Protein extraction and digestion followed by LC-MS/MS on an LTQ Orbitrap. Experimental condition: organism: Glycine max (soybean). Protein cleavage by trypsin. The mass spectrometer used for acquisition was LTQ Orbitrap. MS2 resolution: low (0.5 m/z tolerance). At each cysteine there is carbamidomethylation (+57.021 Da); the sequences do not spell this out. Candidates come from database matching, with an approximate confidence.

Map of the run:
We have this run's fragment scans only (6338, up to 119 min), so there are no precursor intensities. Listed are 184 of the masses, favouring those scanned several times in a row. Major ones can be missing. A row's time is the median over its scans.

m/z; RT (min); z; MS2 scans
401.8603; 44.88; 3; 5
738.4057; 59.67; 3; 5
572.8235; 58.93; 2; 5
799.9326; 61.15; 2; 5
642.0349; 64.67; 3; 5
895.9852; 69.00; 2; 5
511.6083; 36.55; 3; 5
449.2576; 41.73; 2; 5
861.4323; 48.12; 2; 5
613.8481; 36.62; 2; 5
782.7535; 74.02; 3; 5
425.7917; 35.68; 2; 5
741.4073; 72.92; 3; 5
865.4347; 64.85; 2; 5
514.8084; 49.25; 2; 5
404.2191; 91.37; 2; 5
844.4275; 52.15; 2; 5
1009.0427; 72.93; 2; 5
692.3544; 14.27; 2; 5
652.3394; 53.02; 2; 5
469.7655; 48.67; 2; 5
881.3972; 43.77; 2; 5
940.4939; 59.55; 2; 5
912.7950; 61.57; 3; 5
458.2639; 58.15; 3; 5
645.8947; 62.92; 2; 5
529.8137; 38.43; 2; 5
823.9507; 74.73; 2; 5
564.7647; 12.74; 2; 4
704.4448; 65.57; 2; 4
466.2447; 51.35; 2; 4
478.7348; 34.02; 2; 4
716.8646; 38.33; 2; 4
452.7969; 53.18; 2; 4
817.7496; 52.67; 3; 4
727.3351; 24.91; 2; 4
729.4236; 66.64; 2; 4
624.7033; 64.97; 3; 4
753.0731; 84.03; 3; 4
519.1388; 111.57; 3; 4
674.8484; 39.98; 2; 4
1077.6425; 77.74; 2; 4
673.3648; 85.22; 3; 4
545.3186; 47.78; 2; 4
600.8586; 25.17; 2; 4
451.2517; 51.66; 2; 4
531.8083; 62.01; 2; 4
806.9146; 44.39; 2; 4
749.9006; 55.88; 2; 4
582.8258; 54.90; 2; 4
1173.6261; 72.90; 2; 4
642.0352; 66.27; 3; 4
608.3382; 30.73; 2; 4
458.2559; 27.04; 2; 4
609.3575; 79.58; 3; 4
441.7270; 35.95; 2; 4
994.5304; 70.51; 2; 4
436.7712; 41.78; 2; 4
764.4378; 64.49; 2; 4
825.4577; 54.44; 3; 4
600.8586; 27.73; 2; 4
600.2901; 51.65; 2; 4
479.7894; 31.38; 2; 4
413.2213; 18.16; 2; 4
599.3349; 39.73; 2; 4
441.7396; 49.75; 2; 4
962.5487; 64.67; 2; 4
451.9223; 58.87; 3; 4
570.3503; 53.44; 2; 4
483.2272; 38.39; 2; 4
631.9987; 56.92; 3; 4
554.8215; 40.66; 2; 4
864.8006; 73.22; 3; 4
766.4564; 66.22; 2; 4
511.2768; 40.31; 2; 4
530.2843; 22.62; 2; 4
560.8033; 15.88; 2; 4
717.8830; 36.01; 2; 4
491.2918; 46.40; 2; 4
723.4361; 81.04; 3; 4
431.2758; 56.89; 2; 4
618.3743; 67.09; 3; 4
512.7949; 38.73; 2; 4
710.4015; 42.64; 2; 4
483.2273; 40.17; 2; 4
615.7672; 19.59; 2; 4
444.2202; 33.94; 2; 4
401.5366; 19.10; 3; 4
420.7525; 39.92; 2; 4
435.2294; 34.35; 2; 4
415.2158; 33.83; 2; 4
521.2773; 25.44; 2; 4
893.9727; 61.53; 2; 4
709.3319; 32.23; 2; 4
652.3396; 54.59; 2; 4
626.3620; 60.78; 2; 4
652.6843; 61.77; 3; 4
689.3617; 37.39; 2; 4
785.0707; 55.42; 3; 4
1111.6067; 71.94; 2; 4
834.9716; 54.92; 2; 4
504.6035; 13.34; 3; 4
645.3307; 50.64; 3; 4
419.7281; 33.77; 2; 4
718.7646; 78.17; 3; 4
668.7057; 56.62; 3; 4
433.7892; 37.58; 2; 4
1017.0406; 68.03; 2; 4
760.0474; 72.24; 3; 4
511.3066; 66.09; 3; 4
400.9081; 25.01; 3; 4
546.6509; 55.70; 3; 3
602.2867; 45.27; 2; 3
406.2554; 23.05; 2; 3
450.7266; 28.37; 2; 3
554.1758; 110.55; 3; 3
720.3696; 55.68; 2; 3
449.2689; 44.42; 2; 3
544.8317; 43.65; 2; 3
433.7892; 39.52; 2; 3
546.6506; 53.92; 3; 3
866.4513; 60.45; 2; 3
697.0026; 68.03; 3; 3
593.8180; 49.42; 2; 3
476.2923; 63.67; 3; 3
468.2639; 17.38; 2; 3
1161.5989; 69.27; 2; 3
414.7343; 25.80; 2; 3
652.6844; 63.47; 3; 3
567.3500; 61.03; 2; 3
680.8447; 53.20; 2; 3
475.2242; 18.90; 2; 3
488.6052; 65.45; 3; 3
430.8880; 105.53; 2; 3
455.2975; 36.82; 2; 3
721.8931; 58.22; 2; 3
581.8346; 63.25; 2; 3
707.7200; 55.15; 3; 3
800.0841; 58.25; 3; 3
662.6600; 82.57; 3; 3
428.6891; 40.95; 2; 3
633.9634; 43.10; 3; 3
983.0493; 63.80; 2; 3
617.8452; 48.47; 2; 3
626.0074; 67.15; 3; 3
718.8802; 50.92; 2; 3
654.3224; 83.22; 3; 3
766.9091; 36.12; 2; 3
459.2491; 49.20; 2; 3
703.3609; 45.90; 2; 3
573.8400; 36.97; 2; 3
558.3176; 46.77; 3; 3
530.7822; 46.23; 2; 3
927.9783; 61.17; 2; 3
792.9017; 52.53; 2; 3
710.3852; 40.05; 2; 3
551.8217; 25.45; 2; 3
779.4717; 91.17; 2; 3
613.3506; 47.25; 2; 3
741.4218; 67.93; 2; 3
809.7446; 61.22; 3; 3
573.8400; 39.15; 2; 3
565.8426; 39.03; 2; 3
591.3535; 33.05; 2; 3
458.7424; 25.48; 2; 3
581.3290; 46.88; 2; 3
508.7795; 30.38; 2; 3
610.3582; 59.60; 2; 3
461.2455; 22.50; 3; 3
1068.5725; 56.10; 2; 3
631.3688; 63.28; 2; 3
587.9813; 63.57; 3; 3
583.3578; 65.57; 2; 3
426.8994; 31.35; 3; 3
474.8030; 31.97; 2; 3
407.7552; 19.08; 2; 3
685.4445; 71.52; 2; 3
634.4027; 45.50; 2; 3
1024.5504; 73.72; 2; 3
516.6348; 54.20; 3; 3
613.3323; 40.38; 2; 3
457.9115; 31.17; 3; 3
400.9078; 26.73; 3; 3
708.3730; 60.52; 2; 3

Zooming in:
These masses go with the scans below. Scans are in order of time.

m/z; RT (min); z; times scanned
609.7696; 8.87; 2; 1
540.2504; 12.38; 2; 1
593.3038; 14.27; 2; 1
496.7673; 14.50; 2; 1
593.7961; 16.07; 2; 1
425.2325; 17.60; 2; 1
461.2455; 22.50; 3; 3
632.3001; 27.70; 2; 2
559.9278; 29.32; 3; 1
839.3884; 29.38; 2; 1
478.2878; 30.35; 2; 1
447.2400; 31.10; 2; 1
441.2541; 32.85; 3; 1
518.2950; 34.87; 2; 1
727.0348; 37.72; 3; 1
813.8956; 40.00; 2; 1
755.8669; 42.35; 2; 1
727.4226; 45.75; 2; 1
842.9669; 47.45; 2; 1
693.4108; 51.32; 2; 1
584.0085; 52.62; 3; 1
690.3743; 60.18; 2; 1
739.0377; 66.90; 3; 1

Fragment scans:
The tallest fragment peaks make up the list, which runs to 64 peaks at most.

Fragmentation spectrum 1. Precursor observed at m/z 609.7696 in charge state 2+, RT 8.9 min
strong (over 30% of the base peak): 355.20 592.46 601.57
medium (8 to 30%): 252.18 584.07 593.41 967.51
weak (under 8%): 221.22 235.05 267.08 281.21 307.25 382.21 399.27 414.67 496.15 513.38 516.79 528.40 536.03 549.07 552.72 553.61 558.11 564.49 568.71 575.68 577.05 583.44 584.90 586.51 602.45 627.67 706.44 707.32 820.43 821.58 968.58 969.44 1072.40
Interpretation: NHFNNPSTCK (confident)
Assignments: {"235.05": "b2-17", "252.18": "b2", "307.25": "y2", "382.21": "b3-17", "399.27": "b3", "592.46": "y5", "593.41": "y5+i", "707.32": "b6-17", "820.43": "y7", "821.58": "y7+i", "967.51": "y8", "968.58": "y8+i"}

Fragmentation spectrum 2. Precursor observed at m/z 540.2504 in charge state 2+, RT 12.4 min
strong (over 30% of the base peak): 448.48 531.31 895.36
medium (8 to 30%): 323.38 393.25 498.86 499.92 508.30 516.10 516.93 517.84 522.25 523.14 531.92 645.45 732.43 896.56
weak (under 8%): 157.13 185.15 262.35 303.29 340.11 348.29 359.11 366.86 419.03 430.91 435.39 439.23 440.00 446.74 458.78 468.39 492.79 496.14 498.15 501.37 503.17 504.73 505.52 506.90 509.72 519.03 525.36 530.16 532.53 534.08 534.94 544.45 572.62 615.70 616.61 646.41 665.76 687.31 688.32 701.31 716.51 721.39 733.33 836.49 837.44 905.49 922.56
Interpretation: AIYSHDMSR (confident)
Assignments: {"185.15": "b2", "323.38": "y5(2+)", "348.29": "b3", "366.86": "y6(2+)", "393.25": "y3", "435.39": "b4", "448.48": "y7(2+)", "508.30": "y4", "531.31": "parent-18(2+)", "645.45": "y5", "646.41": "y5+i", "687.31": "b6", "688.32": "b6+i", "732.43": "y6", "733.33": "y6+i", "895.36": "y7", "896.56": "y7+i", "905.49": "b8"}

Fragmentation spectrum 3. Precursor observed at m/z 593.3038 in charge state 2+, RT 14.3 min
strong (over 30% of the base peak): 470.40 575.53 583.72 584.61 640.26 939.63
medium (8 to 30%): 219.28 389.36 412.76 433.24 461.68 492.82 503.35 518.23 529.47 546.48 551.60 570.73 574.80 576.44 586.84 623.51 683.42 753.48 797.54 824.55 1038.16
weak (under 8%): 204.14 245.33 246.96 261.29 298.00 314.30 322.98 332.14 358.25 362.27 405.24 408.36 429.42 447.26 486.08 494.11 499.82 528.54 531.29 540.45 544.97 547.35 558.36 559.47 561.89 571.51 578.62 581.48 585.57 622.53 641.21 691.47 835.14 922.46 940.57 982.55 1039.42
Interpretation: FVDAIHNGQGK (confident)
Assignments: {"204.14": "y2", "219.28": "a2", "314.30": "y3-18", "332.14": "y3", "362.27": "b3", "389.36": "y4", "405.24": "a4", "412.76": "y8(2+)", "433.24": "b4", "470.40": "y9(2+)", "503.35": "y5", "546.48": "b5", "584.61": "parent-18(2+)", "623.51": "y6-17", "640.26": "y6", "641.21": "y6+i", "683.42": "b6", "753.48": "y7", "797.54": "b7", "824.55": "y8", "922.46": "y9-17", "939.63": "y9", "940.57": "y9+i", "982.55": "b9"}

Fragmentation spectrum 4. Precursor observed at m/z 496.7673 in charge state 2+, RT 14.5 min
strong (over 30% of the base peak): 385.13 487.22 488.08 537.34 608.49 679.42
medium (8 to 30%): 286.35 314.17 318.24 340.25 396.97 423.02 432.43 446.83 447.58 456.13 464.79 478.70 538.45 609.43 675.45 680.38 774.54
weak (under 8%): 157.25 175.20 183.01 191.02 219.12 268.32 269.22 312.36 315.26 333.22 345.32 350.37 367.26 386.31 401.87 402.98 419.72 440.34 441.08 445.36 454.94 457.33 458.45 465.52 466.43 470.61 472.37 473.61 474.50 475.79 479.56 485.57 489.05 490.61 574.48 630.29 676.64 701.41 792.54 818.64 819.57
Interpretation: [Acetyl]-SAIAAPQHR (confident)
Assignments: {"175.20": "y1", "183.01": "b2-18", "286.35": "a3", "312.36": "y2", "314.17": "b3", "340.25": "y6(2+)", "367.26": "b4-18", "385.13": "b4", "386.31": "b4+i", "396.97": "y7(2+)", "432.43": "y8(2+)", "440.34": "y3", "456.13": "b5", "457.33": "b5+i", "488.08": "parent-18(2+)", "537.34": "y4", "538.45": "y4+i", "608.49": "y5", "609.43": "y5+i", "679.42": "y6", "680.38": "y6+i", "792.54": "y7"}

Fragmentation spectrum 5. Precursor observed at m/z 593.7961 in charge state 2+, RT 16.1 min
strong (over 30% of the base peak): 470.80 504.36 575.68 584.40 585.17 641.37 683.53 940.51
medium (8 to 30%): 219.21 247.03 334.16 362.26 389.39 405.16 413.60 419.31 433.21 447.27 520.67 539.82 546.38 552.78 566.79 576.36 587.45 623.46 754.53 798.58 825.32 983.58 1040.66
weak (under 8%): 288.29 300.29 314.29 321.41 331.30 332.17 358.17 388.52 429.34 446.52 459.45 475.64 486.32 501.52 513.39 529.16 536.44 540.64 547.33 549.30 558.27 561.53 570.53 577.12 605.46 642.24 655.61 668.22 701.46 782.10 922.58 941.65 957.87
Relative to scan 3, the neutral mass is about 0.98 Da heavier. Recurring here: that scan's b3, b4, b5, b6, y4 and y9(2+).
Interpretation: FVDAIHN[Deamidated]GQGK (confident)
Assignments: {"219.21": "a2", "247.03": "b2", "314.29": "y3-18", "321.41": "y6(2+)", "334.16": "a3", "362.26": "b3", "389.39": "y4", "405.16": "a4", "413.60": "y8(2+)", "433.21": "b4", "470.80": "y9(2+)", "486.32": "y5-18", "504.36": "y5", "520.67": "y10(2+) or b10(2+)", "546.38": "b5", "547.33": "b5+i", "585.17": "parent-18(2+)", "641.37": "y6", "642.24": "y6+i", "683.53": "b6", "754.53": "y7", "798.58": "b7", "825.32": "y8", "922.58": "y9-18", "940.51": "y9", "941.65": "y9+i", "983.58": "b9", "1040.66": "b10"}

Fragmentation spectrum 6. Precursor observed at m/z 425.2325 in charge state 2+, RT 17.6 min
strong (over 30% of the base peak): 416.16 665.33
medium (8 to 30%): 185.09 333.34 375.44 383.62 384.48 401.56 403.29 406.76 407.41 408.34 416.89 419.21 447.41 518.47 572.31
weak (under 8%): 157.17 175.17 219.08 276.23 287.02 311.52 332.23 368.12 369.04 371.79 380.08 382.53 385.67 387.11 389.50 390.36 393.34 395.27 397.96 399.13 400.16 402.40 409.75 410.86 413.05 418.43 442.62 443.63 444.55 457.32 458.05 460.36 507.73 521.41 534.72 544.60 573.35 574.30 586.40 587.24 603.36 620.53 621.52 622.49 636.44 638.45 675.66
Interpretation: ALFAGSQR (confident)
Assignments: {"175.17": "y1", "185.09": "b2", "332.23": "b3", "333.34": "y6(2+)", "403.29": "b4", "416.16": "parent-18(2+)", "447.41": "y4", "460.36": "b5", "518.47": "y5", "665.33": "y6"}

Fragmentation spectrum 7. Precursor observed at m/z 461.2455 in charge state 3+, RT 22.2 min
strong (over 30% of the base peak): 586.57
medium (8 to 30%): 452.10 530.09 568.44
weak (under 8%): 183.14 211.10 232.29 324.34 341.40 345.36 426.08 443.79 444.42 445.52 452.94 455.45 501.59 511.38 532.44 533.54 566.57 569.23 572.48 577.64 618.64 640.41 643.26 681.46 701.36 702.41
Interpretation: HITGYELGGHAVK (fairly confident)
Assignments: {"341.40": "y7(2+)", "511.38": "y5", "566.57": "y11(2+)", "568.44": "y6", "618.64": "b12(2+)", "681.46": "y7", "701.36": "b6", "702.41": "b6+i"}

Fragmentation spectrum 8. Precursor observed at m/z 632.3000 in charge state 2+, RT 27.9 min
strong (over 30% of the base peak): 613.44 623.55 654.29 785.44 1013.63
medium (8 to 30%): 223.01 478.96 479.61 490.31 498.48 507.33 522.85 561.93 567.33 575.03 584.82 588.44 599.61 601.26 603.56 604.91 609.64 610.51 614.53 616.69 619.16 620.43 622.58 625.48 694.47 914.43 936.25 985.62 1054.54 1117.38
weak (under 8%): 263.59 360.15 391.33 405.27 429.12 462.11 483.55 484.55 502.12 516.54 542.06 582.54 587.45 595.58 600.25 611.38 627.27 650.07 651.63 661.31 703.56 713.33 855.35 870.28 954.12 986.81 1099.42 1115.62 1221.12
Interpretation: YSVEMSSAVYK (confident)
Assignments: {"223.01": "a2", "391.33": "y3-18", "498.48": "y9-18(2+)", "507.33": "y9(2+)", "567.33": "y5", "610.51": "b5", "611.38": "b5+i", "623.55": "parent-18(2+)", "654.29": "y6", "785.44": "y7", "855.35": "b8", "914.43": "y8", "1013.63": "y9", "1099.42": "b10-18", "1117.38": "b10"}

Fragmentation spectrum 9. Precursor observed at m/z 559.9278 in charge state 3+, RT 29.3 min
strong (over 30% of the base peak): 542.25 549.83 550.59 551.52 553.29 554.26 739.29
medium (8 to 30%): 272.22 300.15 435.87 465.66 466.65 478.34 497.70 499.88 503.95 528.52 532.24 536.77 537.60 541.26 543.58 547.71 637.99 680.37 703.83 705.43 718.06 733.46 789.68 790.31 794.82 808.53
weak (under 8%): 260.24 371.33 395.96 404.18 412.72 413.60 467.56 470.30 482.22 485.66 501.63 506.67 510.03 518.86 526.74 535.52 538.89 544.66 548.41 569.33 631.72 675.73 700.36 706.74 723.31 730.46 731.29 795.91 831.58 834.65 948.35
Interpretation: DRPPQEFQEFCPK (confident)
Assignments: {"272.22": "b2", "404.18": "y3", "435.87": "b7(2+)", "478.34": "y7(2+)", "499.88": "b8(2+)", "637.99": "b10(2+)", "680.37": "y5", "703.83": "y11(2+)", "705.43": "b6-18", "718.06": "b11(2+)", "723.31": "b6", "808.53": "y6"}

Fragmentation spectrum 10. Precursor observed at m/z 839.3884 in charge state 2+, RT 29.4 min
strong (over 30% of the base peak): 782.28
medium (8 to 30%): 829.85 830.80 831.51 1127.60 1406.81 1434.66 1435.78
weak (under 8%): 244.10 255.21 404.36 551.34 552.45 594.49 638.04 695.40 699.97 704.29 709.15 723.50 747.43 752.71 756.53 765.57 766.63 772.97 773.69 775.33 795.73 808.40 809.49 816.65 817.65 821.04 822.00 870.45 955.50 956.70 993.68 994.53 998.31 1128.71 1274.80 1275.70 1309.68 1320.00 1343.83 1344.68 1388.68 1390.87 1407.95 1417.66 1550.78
Interpretation: DRPPQEFQEFCPK (confident)
Assignments: {"255.21": "b2-17", "404.36": "y3", "551.34": "y4", "552.45": "y4+i", "723.50": "b6", "782.28": "y12(2+)", "830.80": "parent-18(2+)", "870.45": "b7", "955.50": "y7", "1127.60": "b9", "1128.71": "b9+i", "1274.80": "b10", "1275.70": "b10+i", "1406.81": "y11", "1407.95": "y11+i", "1417.66": "b11-17", "1434.66": "b11", "1435.78": "b11+i"}

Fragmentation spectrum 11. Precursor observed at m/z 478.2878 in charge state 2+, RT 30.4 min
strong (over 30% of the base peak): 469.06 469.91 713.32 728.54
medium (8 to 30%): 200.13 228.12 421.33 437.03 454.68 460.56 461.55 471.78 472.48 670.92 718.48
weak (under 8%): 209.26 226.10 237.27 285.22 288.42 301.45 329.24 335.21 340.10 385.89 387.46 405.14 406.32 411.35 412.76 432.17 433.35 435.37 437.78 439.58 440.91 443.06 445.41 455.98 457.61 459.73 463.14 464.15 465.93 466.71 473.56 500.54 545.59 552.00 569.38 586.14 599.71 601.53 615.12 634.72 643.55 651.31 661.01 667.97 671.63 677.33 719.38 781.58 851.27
Interpretation: NLGGNLVIR (confident)
Assignments: {"200.13": "a2", "228.12": "b2", "285.22": "b3", "421.33": "y8(2+)", "469.06": "parent-18(2+)", "569.38": "b6", "651.31": "b7-17", "728.54": "y7", "781.58": "b8"}

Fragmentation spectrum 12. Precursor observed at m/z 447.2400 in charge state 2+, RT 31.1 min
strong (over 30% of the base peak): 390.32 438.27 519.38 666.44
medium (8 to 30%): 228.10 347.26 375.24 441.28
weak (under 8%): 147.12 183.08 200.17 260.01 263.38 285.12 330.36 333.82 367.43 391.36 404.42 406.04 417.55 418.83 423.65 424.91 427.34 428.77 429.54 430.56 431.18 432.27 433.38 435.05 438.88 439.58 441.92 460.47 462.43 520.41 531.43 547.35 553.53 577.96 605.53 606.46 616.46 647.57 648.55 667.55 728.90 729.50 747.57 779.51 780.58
Interpretation: GGLFGDSIK (confident)
Assignments: {"200.17": "a3", "228.10": "b3", "330.36": "y3-17", "347.26": "y3", "375.24": "b4", "390.32": "y7(2+)", "432.27": "b5", "433.38": "b5+i", "438.27": "parent-18(2+)", "462.43": "y4", "519.38": "y5", "520.41": "y5+i", "547.35": "b6", "666.44": "y6", "667.55": "y6+i", "729.50": "b8-18", "747.57": "b8"}

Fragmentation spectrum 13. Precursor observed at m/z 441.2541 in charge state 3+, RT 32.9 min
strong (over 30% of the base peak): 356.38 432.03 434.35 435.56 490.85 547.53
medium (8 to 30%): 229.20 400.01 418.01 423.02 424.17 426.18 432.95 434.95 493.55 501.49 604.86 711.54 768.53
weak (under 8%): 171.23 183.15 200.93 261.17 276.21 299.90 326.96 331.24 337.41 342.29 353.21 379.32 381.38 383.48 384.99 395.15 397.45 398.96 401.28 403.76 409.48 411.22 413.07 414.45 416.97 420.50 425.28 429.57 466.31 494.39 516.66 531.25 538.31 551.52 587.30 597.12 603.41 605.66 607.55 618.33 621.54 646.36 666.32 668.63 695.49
Interpretation: LDILATSHPNLK (confident)
Assignments: {"229.20": "b2", "342.29": "b3", "356.38": "y3-18", "426.18": "b8(2+)", "434.35": "y8(2+)", "435.56": "parent-18(3+)", "490.85": "y9(2+)", "547.53": "y10(2+)", "604.86": "y11(2+)", "695.49": "y6"}

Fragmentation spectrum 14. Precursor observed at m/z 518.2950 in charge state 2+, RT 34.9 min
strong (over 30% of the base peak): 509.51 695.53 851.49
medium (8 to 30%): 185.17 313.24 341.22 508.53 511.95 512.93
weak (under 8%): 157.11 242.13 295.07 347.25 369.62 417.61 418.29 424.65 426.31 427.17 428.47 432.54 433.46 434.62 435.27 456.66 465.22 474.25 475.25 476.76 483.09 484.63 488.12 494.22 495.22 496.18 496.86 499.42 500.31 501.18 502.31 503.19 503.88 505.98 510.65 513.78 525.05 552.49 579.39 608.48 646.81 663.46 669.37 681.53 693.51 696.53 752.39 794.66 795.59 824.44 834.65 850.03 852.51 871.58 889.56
Interpretation: AIGVSNFSIK (confident)
Assignments: {"157.11": "a2", "185.17": "b2", "313.24": "a4", "341.22": "b4", "426.31": "y8(2+)", "494.22": "y4", "509.51": "parent-18(2+)", "608.48": "y5", "695.53": "y6", "696.53": "y6+i", "794.66": "y7", "795.59": "y7+i", "851.49": "y8", "852.51": "y8+i", "889.56": "b9"}

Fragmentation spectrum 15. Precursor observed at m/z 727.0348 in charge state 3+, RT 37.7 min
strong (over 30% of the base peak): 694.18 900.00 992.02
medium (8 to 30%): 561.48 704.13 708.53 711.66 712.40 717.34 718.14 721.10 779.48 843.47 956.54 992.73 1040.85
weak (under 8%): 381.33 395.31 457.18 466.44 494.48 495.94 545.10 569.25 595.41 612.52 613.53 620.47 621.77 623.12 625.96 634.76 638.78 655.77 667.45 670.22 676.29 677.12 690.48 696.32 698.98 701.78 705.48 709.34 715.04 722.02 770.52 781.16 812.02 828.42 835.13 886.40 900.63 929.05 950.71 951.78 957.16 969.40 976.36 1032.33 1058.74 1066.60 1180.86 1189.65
Interpretation: VPALIQRPDMETVCTTYGK (confident)
Assignments: {"381.33": "b4", "494.48": "b5", "495.94": "b9(2+)", "561.48": "b10(2+)", "569.25": "y5", "595.41": "y10(2+)", "625.96": "b11(2+)", "694.18": "y18(3+)", "712.40": "y6-17", "717.34": "b13-17(2+) or b13-18(2+)", "721.10": "parent-18(3+)", "779.48": "y13(2+)", "828.42": "y7", "843.47": "y14(2+)", "900.00": "y15(2+)", "956.54": "y16(2+)", "992.02": "y17(2+)", "1040.85": "y18(2+)", "1189.65": "y10"}

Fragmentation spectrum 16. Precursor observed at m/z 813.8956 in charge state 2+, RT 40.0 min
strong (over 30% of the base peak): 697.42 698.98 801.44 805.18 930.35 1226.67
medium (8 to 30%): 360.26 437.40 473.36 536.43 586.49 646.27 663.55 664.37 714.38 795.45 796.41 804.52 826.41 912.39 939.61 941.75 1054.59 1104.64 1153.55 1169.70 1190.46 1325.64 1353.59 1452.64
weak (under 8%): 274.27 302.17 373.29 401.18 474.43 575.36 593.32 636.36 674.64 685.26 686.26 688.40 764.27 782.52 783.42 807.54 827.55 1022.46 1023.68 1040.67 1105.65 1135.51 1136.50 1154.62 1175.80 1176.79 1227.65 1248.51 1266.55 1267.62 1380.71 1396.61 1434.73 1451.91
Interpretation: VMAVGDDIEPYYVR (confident)
Assignments: {"302.17": "b3", "373.29": "a4", "401.18": "b4", "437.40": "y3", "663.55": "y11(2+)", "688.40": "b7", "697.42": "y5", "698.98": "y12(2+)", "783.42": "b8-18", "801.44": "b8", "805.18": "parent-18(2+)", "826.41": "y6", "827.55": "y6+i", "912.39": "b9-18", "930.35": "b9", "939.61": "y7", "1054.59": "y8", "1169.70": "y9", "1190.46": "b11", "1226.67": "y10", "1227.65": "y10+i", "1325.64": "y11", "1353.59": "b12", "1396.61": "y12", "1434.73": "b13-18", "1452.64": "b13"}

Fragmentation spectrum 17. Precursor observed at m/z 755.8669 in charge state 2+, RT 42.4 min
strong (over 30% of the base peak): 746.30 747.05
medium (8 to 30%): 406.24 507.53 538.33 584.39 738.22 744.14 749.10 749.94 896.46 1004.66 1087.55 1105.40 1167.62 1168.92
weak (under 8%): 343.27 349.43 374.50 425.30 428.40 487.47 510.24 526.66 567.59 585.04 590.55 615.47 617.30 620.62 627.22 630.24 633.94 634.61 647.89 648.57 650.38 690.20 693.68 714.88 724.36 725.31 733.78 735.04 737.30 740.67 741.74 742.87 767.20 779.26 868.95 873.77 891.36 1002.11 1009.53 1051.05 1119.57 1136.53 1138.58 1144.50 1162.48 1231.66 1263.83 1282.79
Interpretation: VSDAELEFLTGSDK (confident)
Assignments: {"406.24": "y4", "507.53": "y5", "615.47": "b6", "744.14": "b7", "891.36": "b8", "896.46": "y8", "1004.66": "b9", "1009.53": "y9", "1087.55": "b10-18", "1105.40": "b10", "1138.58": "y10", "1144.50": "b11-18", "1162.48": "b11", "1231.66": "b12-18"}

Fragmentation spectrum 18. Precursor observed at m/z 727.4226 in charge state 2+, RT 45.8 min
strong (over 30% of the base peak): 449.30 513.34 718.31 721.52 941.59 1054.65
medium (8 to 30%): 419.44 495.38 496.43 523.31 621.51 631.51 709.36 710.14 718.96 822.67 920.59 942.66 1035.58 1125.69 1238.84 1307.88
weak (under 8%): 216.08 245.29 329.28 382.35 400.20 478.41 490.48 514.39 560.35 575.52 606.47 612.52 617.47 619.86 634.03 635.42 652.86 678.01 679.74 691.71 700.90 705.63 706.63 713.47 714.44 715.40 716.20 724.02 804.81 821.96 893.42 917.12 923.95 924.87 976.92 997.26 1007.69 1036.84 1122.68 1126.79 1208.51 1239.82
Interpretation: SQLALPIQLASANK (confident)
Assignments: {"216.08": "b2", "329.28": "b3", "382.35": "b4-18", "400.20": "b4", "419.44": "y4", "495.38": "b5-18", "513.34": "b5", "514.39": "b5+i", "713.47": "y7-18", "714.44": "y7-17", "718.31": "parent-18(2+)", "941.59": "y9", "942.66": "y9+i", "1007.69": "a10", "1035.58": "b10", "1054.65": "y10", "1122.68": "b11", "1125.69": "y11", "1126.79": "y11+i", "1238.84": "y12", "1239.82": "y12+i", "1307.88": "b13"}

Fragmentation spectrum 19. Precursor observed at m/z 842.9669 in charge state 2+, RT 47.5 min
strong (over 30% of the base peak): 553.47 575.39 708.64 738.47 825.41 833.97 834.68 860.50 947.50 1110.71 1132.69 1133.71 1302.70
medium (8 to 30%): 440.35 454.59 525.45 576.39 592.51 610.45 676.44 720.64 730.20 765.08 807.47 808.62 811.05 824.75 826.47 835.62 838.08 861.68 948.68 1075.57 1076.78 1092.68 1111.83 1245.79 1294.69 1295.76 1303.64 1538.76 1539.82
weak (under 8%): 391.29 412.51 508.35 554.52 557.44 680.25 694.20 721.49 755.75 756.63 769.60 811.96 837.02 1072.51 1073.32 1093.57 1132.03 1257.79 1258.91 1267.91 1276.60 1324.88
Interpretation: VGLIGLGQSPSTPSPFK (confident)
Assignments: {"391.29": "y3", "440.35": "b5", "525.45": "a6", "553.47": "b6", "554.52": "b6+i", "557.44": "y5-18", "575.39": "y5", "576.39": "y5+i", "592.51": "b7-18", "610.45": "b7", "676.44": "y6", "708.64": "y14(2+)", "738.47": "b8", "765.08": "y15(2+)", "807.47": "b9-18", "808.62": "b9-18+i", "825.41": "b9", "826.47": "b9+i", "833.97": "parent-18(2+)", "860.50": "y8", "861.68": "y8+i", "947.50": "y9", "948.68": "y9+i", "1075.57": "y10", "1092.68": "b12-18", "1110.71": "b12", "1111.83": "b12+i", "1132.69": "y11", "1133.71": "y11+i", "1245.79": "y12", "1276.60": "b14-18", "1294.69": "b14", "1295.76": "b14+i", "1302.70": "y13", "1303.64": "y13+i", "1538.76": "b16", "1539.82": "b16+i"}

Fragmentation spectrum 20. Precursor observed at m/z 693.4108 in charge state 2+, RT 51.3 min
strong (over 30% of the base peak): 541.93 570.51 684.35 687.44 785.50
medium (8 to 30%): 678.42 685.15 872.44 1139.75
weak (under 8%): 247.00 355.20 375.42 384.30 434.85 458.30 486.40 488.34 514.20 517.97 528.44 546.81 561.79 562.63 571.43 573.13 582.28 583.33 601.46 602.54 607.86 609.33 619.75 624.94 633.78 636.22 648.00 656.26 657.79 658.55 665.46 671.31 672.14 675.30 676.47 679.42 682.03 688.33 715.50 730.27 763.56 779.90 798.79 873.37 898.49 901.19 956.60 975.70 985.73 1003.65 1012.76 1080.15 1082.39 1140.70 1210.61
Interpretation: FVGPISPTVLSLR (confident)
Assignments: {"486.40": "a5", "488.34": "y4", "514.20": "b5", "541.93": "y10(2+)", "570.51": "y11(2+)", "583.33": "b6-18", "601.46": "b6", "602.54": "b6+i", "671.31": "y6-17", "684.35": "parent-18(2+)", "785.50": "y7", "872.44": "y8", "873.37": "y8+i", "898.49": "b9", "1139.75": "y11", "1140.70": "y11+i"}

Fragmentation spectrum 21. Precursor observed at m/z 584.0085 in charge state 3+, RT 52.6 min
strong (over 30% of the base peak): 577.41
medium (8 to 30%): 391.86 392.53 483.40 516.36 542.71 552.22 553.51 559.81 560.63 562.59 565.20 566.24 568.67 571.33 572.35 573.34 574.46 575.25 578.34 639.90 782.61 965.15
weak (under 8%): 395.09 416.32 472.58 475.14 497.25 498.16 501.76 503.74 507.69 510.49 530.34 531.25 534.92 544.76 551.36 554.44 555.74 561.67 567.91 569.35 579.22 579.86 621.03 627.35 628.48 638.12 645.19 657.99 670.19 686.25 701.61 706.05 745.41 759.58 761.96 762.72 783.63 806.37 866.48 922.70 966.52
Interpretation: IILGLSPGELSVVNPNK (fairly confident)
Assignments: {"510.49": "b5", "571.33": "y5", "577.41": "y11(2+)", "639.90": "b13(2+)"}

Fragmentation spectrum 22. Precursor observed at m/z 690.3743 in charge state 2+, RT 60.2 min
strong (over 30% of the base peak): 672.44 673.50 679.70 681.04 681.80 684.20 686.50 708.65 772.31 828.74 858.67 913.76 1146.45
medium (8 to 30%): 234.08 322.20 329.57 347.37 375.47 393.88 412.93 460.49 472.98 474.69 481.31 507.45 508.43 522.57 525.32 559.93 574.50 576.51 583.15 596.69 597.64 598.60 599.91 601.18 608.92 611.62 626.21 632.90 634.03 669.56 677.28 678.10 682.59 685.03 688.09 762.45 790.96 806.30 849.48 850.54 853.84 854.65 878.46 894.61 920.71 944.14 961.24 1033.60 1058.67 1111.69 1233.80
Interpretation: DVTDYIVNIISK (confident)
Assignments: {"234.08": "y2", "347.37": "y3", "393.88": "y7(2+)", "460.49": "y4", "574.50": "y5", "632.90": "y11(2+)", "673.50": "y6", "681.80": "parent-18(2+)", "806.30": "b7", "1033.60": "b9", "1146.45": "b10", "1233.80": "b11"}

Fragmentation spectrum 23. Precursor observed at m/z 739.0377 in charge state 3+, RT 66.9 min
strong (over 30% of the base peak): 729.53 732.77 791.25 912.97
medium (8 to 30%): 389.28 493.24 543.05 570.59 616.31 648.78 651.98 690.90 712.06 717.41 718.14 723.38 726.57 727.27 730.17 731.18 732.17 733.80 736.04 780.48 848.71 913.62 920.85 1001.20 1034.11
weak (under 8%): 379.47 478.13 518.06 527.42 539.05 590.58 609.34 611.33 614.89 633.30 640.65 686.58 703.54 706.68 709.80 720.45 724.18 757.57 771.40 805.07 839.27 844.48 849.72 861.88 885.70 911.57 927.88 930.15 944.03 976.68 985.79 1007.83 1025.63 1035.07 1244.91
Interpretation: RPGAPLETYVFAMFDENQK picked at isotope +2 (leaning) / RRGPIETYLFAMFDENQK (doubtful)
Different peptides fit this precursor.
Assignments (top candidate): {"389.28": "y3", "493.24": "b9(2+)", "543.05": "b10(2+)", "614.89": "y10(2+)", "616.31": "b11(2+) or y5-17", "633.30": "y5", "651.98": "b12(2+)", "717.41": "b13(2+)", "732.77": "parent-18(3+)", "780.48": "y6", "791.25": "b14(2+)", "848.71": "b15(2+)", "911.57": "y7", "912.97": "b16(2+)", "1034.11": "b18(2+)"}

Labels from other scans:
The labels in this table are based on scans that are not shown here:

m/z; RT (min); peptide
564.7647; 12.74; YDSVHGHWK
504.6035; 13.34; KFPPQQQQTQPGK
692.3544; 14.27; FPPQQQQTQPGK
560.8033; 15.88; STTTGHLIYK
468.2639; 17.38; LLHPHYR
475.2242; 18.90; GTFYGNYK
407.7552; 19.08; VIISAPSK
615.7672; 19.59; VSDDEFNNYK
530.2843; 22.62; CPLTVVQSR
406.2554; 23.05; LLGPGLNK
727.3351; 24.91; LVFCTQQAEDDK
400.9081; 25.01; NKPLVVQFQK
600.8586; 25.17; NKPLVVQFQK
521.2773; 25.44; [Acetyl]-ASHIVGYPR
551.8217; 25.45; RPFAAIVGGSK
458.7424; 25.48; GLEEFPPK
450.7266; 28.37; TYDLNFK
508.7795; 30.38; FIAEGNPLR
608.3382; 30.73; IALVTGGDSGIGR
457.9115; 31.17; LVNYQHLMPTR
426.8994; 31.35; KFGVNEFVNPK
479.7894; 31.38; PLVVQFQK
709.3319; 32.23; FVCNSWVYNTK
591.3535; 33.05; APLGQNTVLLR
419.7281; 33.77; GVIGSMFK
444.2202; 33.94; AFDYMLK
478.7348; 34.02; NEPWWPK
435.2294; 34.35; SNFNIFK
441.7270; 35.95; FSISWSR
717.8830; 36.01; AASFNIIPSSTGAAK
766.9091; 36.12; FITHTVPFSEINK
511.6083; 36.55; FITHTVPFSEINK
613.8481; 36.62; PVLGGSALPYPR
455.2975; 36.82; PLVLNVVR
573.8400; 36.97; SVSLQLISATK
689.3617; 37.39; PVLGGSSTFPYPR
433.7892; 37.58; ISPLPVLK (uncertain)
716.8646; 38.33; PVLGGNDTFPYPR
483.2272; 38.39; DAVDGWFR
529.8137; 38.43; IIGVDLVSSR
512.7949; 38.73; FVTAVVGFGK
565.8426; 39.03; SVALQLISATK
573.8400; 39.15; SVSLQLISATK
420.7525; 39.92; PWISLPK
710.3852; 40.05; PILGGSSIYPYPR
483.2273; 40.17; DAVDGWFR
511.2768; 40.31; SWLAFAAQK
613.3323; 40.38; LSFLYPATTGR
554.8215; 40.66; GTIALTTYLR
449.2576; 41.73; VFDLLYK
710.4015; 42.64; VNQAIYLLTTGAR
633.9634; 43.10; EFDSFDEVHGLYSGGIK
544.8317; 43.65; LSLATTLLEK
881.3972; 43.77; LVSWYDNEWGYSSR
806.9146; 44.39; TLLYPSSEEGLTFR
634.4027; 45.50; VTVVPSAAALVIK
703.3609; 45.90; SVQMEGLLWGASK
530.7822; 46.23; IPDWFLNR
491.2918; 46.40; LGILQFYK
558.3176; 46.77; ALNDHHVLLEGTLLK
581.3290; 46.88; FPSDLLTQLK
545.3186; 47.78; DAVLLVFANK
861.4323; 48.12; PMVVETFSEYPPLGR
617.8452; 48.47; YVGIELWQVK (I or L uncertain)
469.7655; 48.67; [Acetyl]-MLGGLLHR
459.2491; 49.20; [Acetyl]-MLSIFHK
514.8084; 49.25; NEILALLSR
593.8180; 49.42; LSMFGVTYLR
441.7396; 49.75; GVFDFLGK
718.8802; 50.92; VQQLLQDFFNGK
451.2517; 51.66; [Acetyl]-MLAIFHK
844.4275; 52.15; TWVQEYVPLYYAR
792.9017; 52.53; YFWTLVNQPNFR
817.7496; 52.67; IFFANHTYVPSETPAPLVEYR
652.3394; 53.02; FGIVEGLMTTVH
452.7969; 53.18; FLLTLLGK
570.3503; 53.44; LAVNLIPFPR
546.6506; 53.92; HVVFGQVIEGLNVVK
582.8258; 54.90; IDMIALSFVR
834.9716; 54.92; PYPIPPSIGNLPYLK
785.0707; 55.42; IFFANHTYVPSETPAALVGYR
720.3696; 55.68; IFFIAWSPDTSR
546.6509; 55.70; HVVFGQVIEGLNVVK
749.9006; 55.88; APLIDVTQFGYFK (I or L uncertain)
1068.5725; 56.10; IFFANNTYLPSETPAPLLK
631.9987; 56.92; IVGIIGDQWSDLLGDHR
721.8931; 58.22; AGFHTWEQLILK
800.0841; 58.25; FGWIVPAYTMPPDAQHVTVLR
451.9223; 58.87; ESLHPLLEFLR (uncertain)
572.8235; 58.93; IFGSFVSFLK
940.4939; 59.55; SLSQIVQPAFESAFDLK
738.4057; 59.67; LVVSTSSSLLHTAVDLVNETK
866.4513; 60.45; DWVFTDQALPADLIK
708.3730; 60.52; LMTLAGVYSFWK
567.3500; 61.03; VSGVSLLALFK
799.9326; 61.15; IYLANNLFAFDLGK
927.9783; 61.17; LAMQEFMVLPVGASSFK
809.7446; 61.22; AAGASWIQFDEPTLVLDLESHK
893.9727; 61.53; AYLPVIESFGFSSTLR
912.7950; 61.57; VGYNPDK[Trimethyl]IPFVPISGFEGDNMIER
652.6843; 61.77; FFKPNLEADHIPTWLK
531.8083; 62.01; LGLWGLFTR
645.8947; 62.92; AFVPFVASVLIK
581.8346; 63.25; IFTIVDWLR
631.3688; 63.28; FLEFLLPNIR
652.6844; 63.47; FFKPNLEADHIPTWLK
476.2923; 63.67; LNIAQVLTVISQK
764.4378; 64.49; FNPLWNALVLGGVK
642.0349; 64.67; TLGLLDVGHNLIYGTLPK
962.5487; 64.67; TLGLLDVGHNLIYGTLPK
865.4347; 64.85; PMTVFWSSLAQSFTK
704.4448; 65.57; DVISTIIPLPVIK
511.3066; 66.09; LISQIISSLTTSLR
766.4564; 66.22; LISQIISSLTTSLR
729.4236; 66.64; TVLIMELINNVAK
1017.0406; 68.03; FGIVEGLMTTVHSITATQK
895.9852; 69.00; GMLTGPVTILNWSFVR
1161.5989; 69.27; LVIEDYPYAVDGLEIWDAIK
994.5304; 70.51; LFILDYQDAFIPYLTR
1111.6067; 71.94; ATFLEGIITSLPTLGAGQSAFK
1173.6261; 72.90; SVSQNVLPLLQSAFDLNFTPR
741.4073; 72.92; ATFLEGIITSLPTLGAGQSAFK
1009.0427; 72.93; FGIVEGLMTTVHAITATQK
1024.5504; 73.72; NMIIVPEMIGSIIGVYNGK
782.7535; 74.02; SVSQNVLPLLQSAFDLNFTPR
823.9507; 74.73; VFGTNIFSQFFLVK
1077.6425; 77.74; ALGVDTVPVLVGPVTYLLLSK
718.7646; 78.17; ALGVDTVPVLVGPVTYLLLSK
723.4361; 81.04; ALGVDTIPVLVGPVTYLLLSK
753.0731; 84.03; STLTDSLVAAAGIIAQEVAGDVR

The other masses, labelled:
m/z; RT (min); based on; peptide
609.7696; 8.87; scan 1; NHFNNPSTCK
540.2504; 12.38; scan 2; AIYSHDMSR
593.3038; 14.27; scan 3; FVDAIHNGQGK
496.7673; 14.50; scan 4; [Acetyl]-SAIAAPQHR
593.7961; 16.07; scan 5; FVDAIHN[Deamidated]GQGK
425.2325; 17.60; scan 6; ALFAGSQR
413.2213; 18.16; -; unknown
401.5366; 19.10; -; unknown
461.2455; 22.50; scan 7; HITGYELGGHAVK
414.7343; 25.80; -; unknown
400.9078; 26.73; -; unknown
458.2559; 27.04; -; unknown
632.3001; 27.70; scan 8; YSVEMSSAVYK
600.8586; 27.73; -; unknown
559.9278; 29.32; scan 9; DRPPQEFQEFCPK
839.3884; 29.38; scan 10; DRPPQEFQEFCPK
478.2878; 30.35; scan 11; NLGGNLVIR
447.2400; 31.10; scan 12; GGLFGDSIK
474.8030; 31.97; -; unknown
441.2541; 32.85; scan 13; LDILATSHPNLK
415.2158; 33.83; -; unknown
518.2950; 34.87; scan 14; AIGVSNFSIK
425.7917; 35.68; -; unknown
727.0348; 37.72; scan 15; VPALIQRPDMETVCTTYGK
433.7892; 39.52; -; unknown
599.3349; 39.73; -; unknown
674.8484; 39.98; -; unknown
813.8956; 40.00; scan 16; VMAVGDDIEPYYVR
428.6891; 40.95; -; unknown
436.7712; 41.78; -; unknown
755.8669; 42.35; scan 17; VSDAELEFLTGSDK
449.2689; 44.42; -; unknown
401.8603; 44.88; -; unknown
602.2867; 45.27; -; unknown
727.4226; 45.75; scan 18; SQLALPIQLASANK
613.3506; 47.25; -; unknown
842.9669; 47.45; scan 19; VGLIGLGQSPSTPSPFK
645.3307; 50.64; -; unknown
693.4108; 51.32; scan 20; FVGPISPTVLSLR
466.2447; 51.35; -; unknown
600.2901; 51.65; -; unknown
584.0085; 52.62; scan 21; IILGLSPGELSVVNPNK
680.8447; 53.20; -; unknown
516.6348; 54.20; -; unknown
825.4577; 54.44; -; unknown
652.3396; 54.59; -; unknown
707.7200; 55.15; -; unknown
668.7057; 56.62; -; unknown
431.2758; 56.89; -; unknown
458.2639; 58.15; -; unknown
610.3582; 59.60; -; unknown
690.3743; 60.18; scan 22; DVTDYIVNIISK
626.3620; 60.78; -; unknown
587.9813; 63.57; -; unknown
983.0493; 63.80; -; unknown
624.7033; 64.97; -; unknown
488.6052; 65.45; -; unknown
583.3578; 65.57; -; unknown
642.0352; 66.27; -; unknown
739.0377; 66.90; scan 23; RPGAPLETYVFAMFDENQK picked at isotope +2 (uncertain)
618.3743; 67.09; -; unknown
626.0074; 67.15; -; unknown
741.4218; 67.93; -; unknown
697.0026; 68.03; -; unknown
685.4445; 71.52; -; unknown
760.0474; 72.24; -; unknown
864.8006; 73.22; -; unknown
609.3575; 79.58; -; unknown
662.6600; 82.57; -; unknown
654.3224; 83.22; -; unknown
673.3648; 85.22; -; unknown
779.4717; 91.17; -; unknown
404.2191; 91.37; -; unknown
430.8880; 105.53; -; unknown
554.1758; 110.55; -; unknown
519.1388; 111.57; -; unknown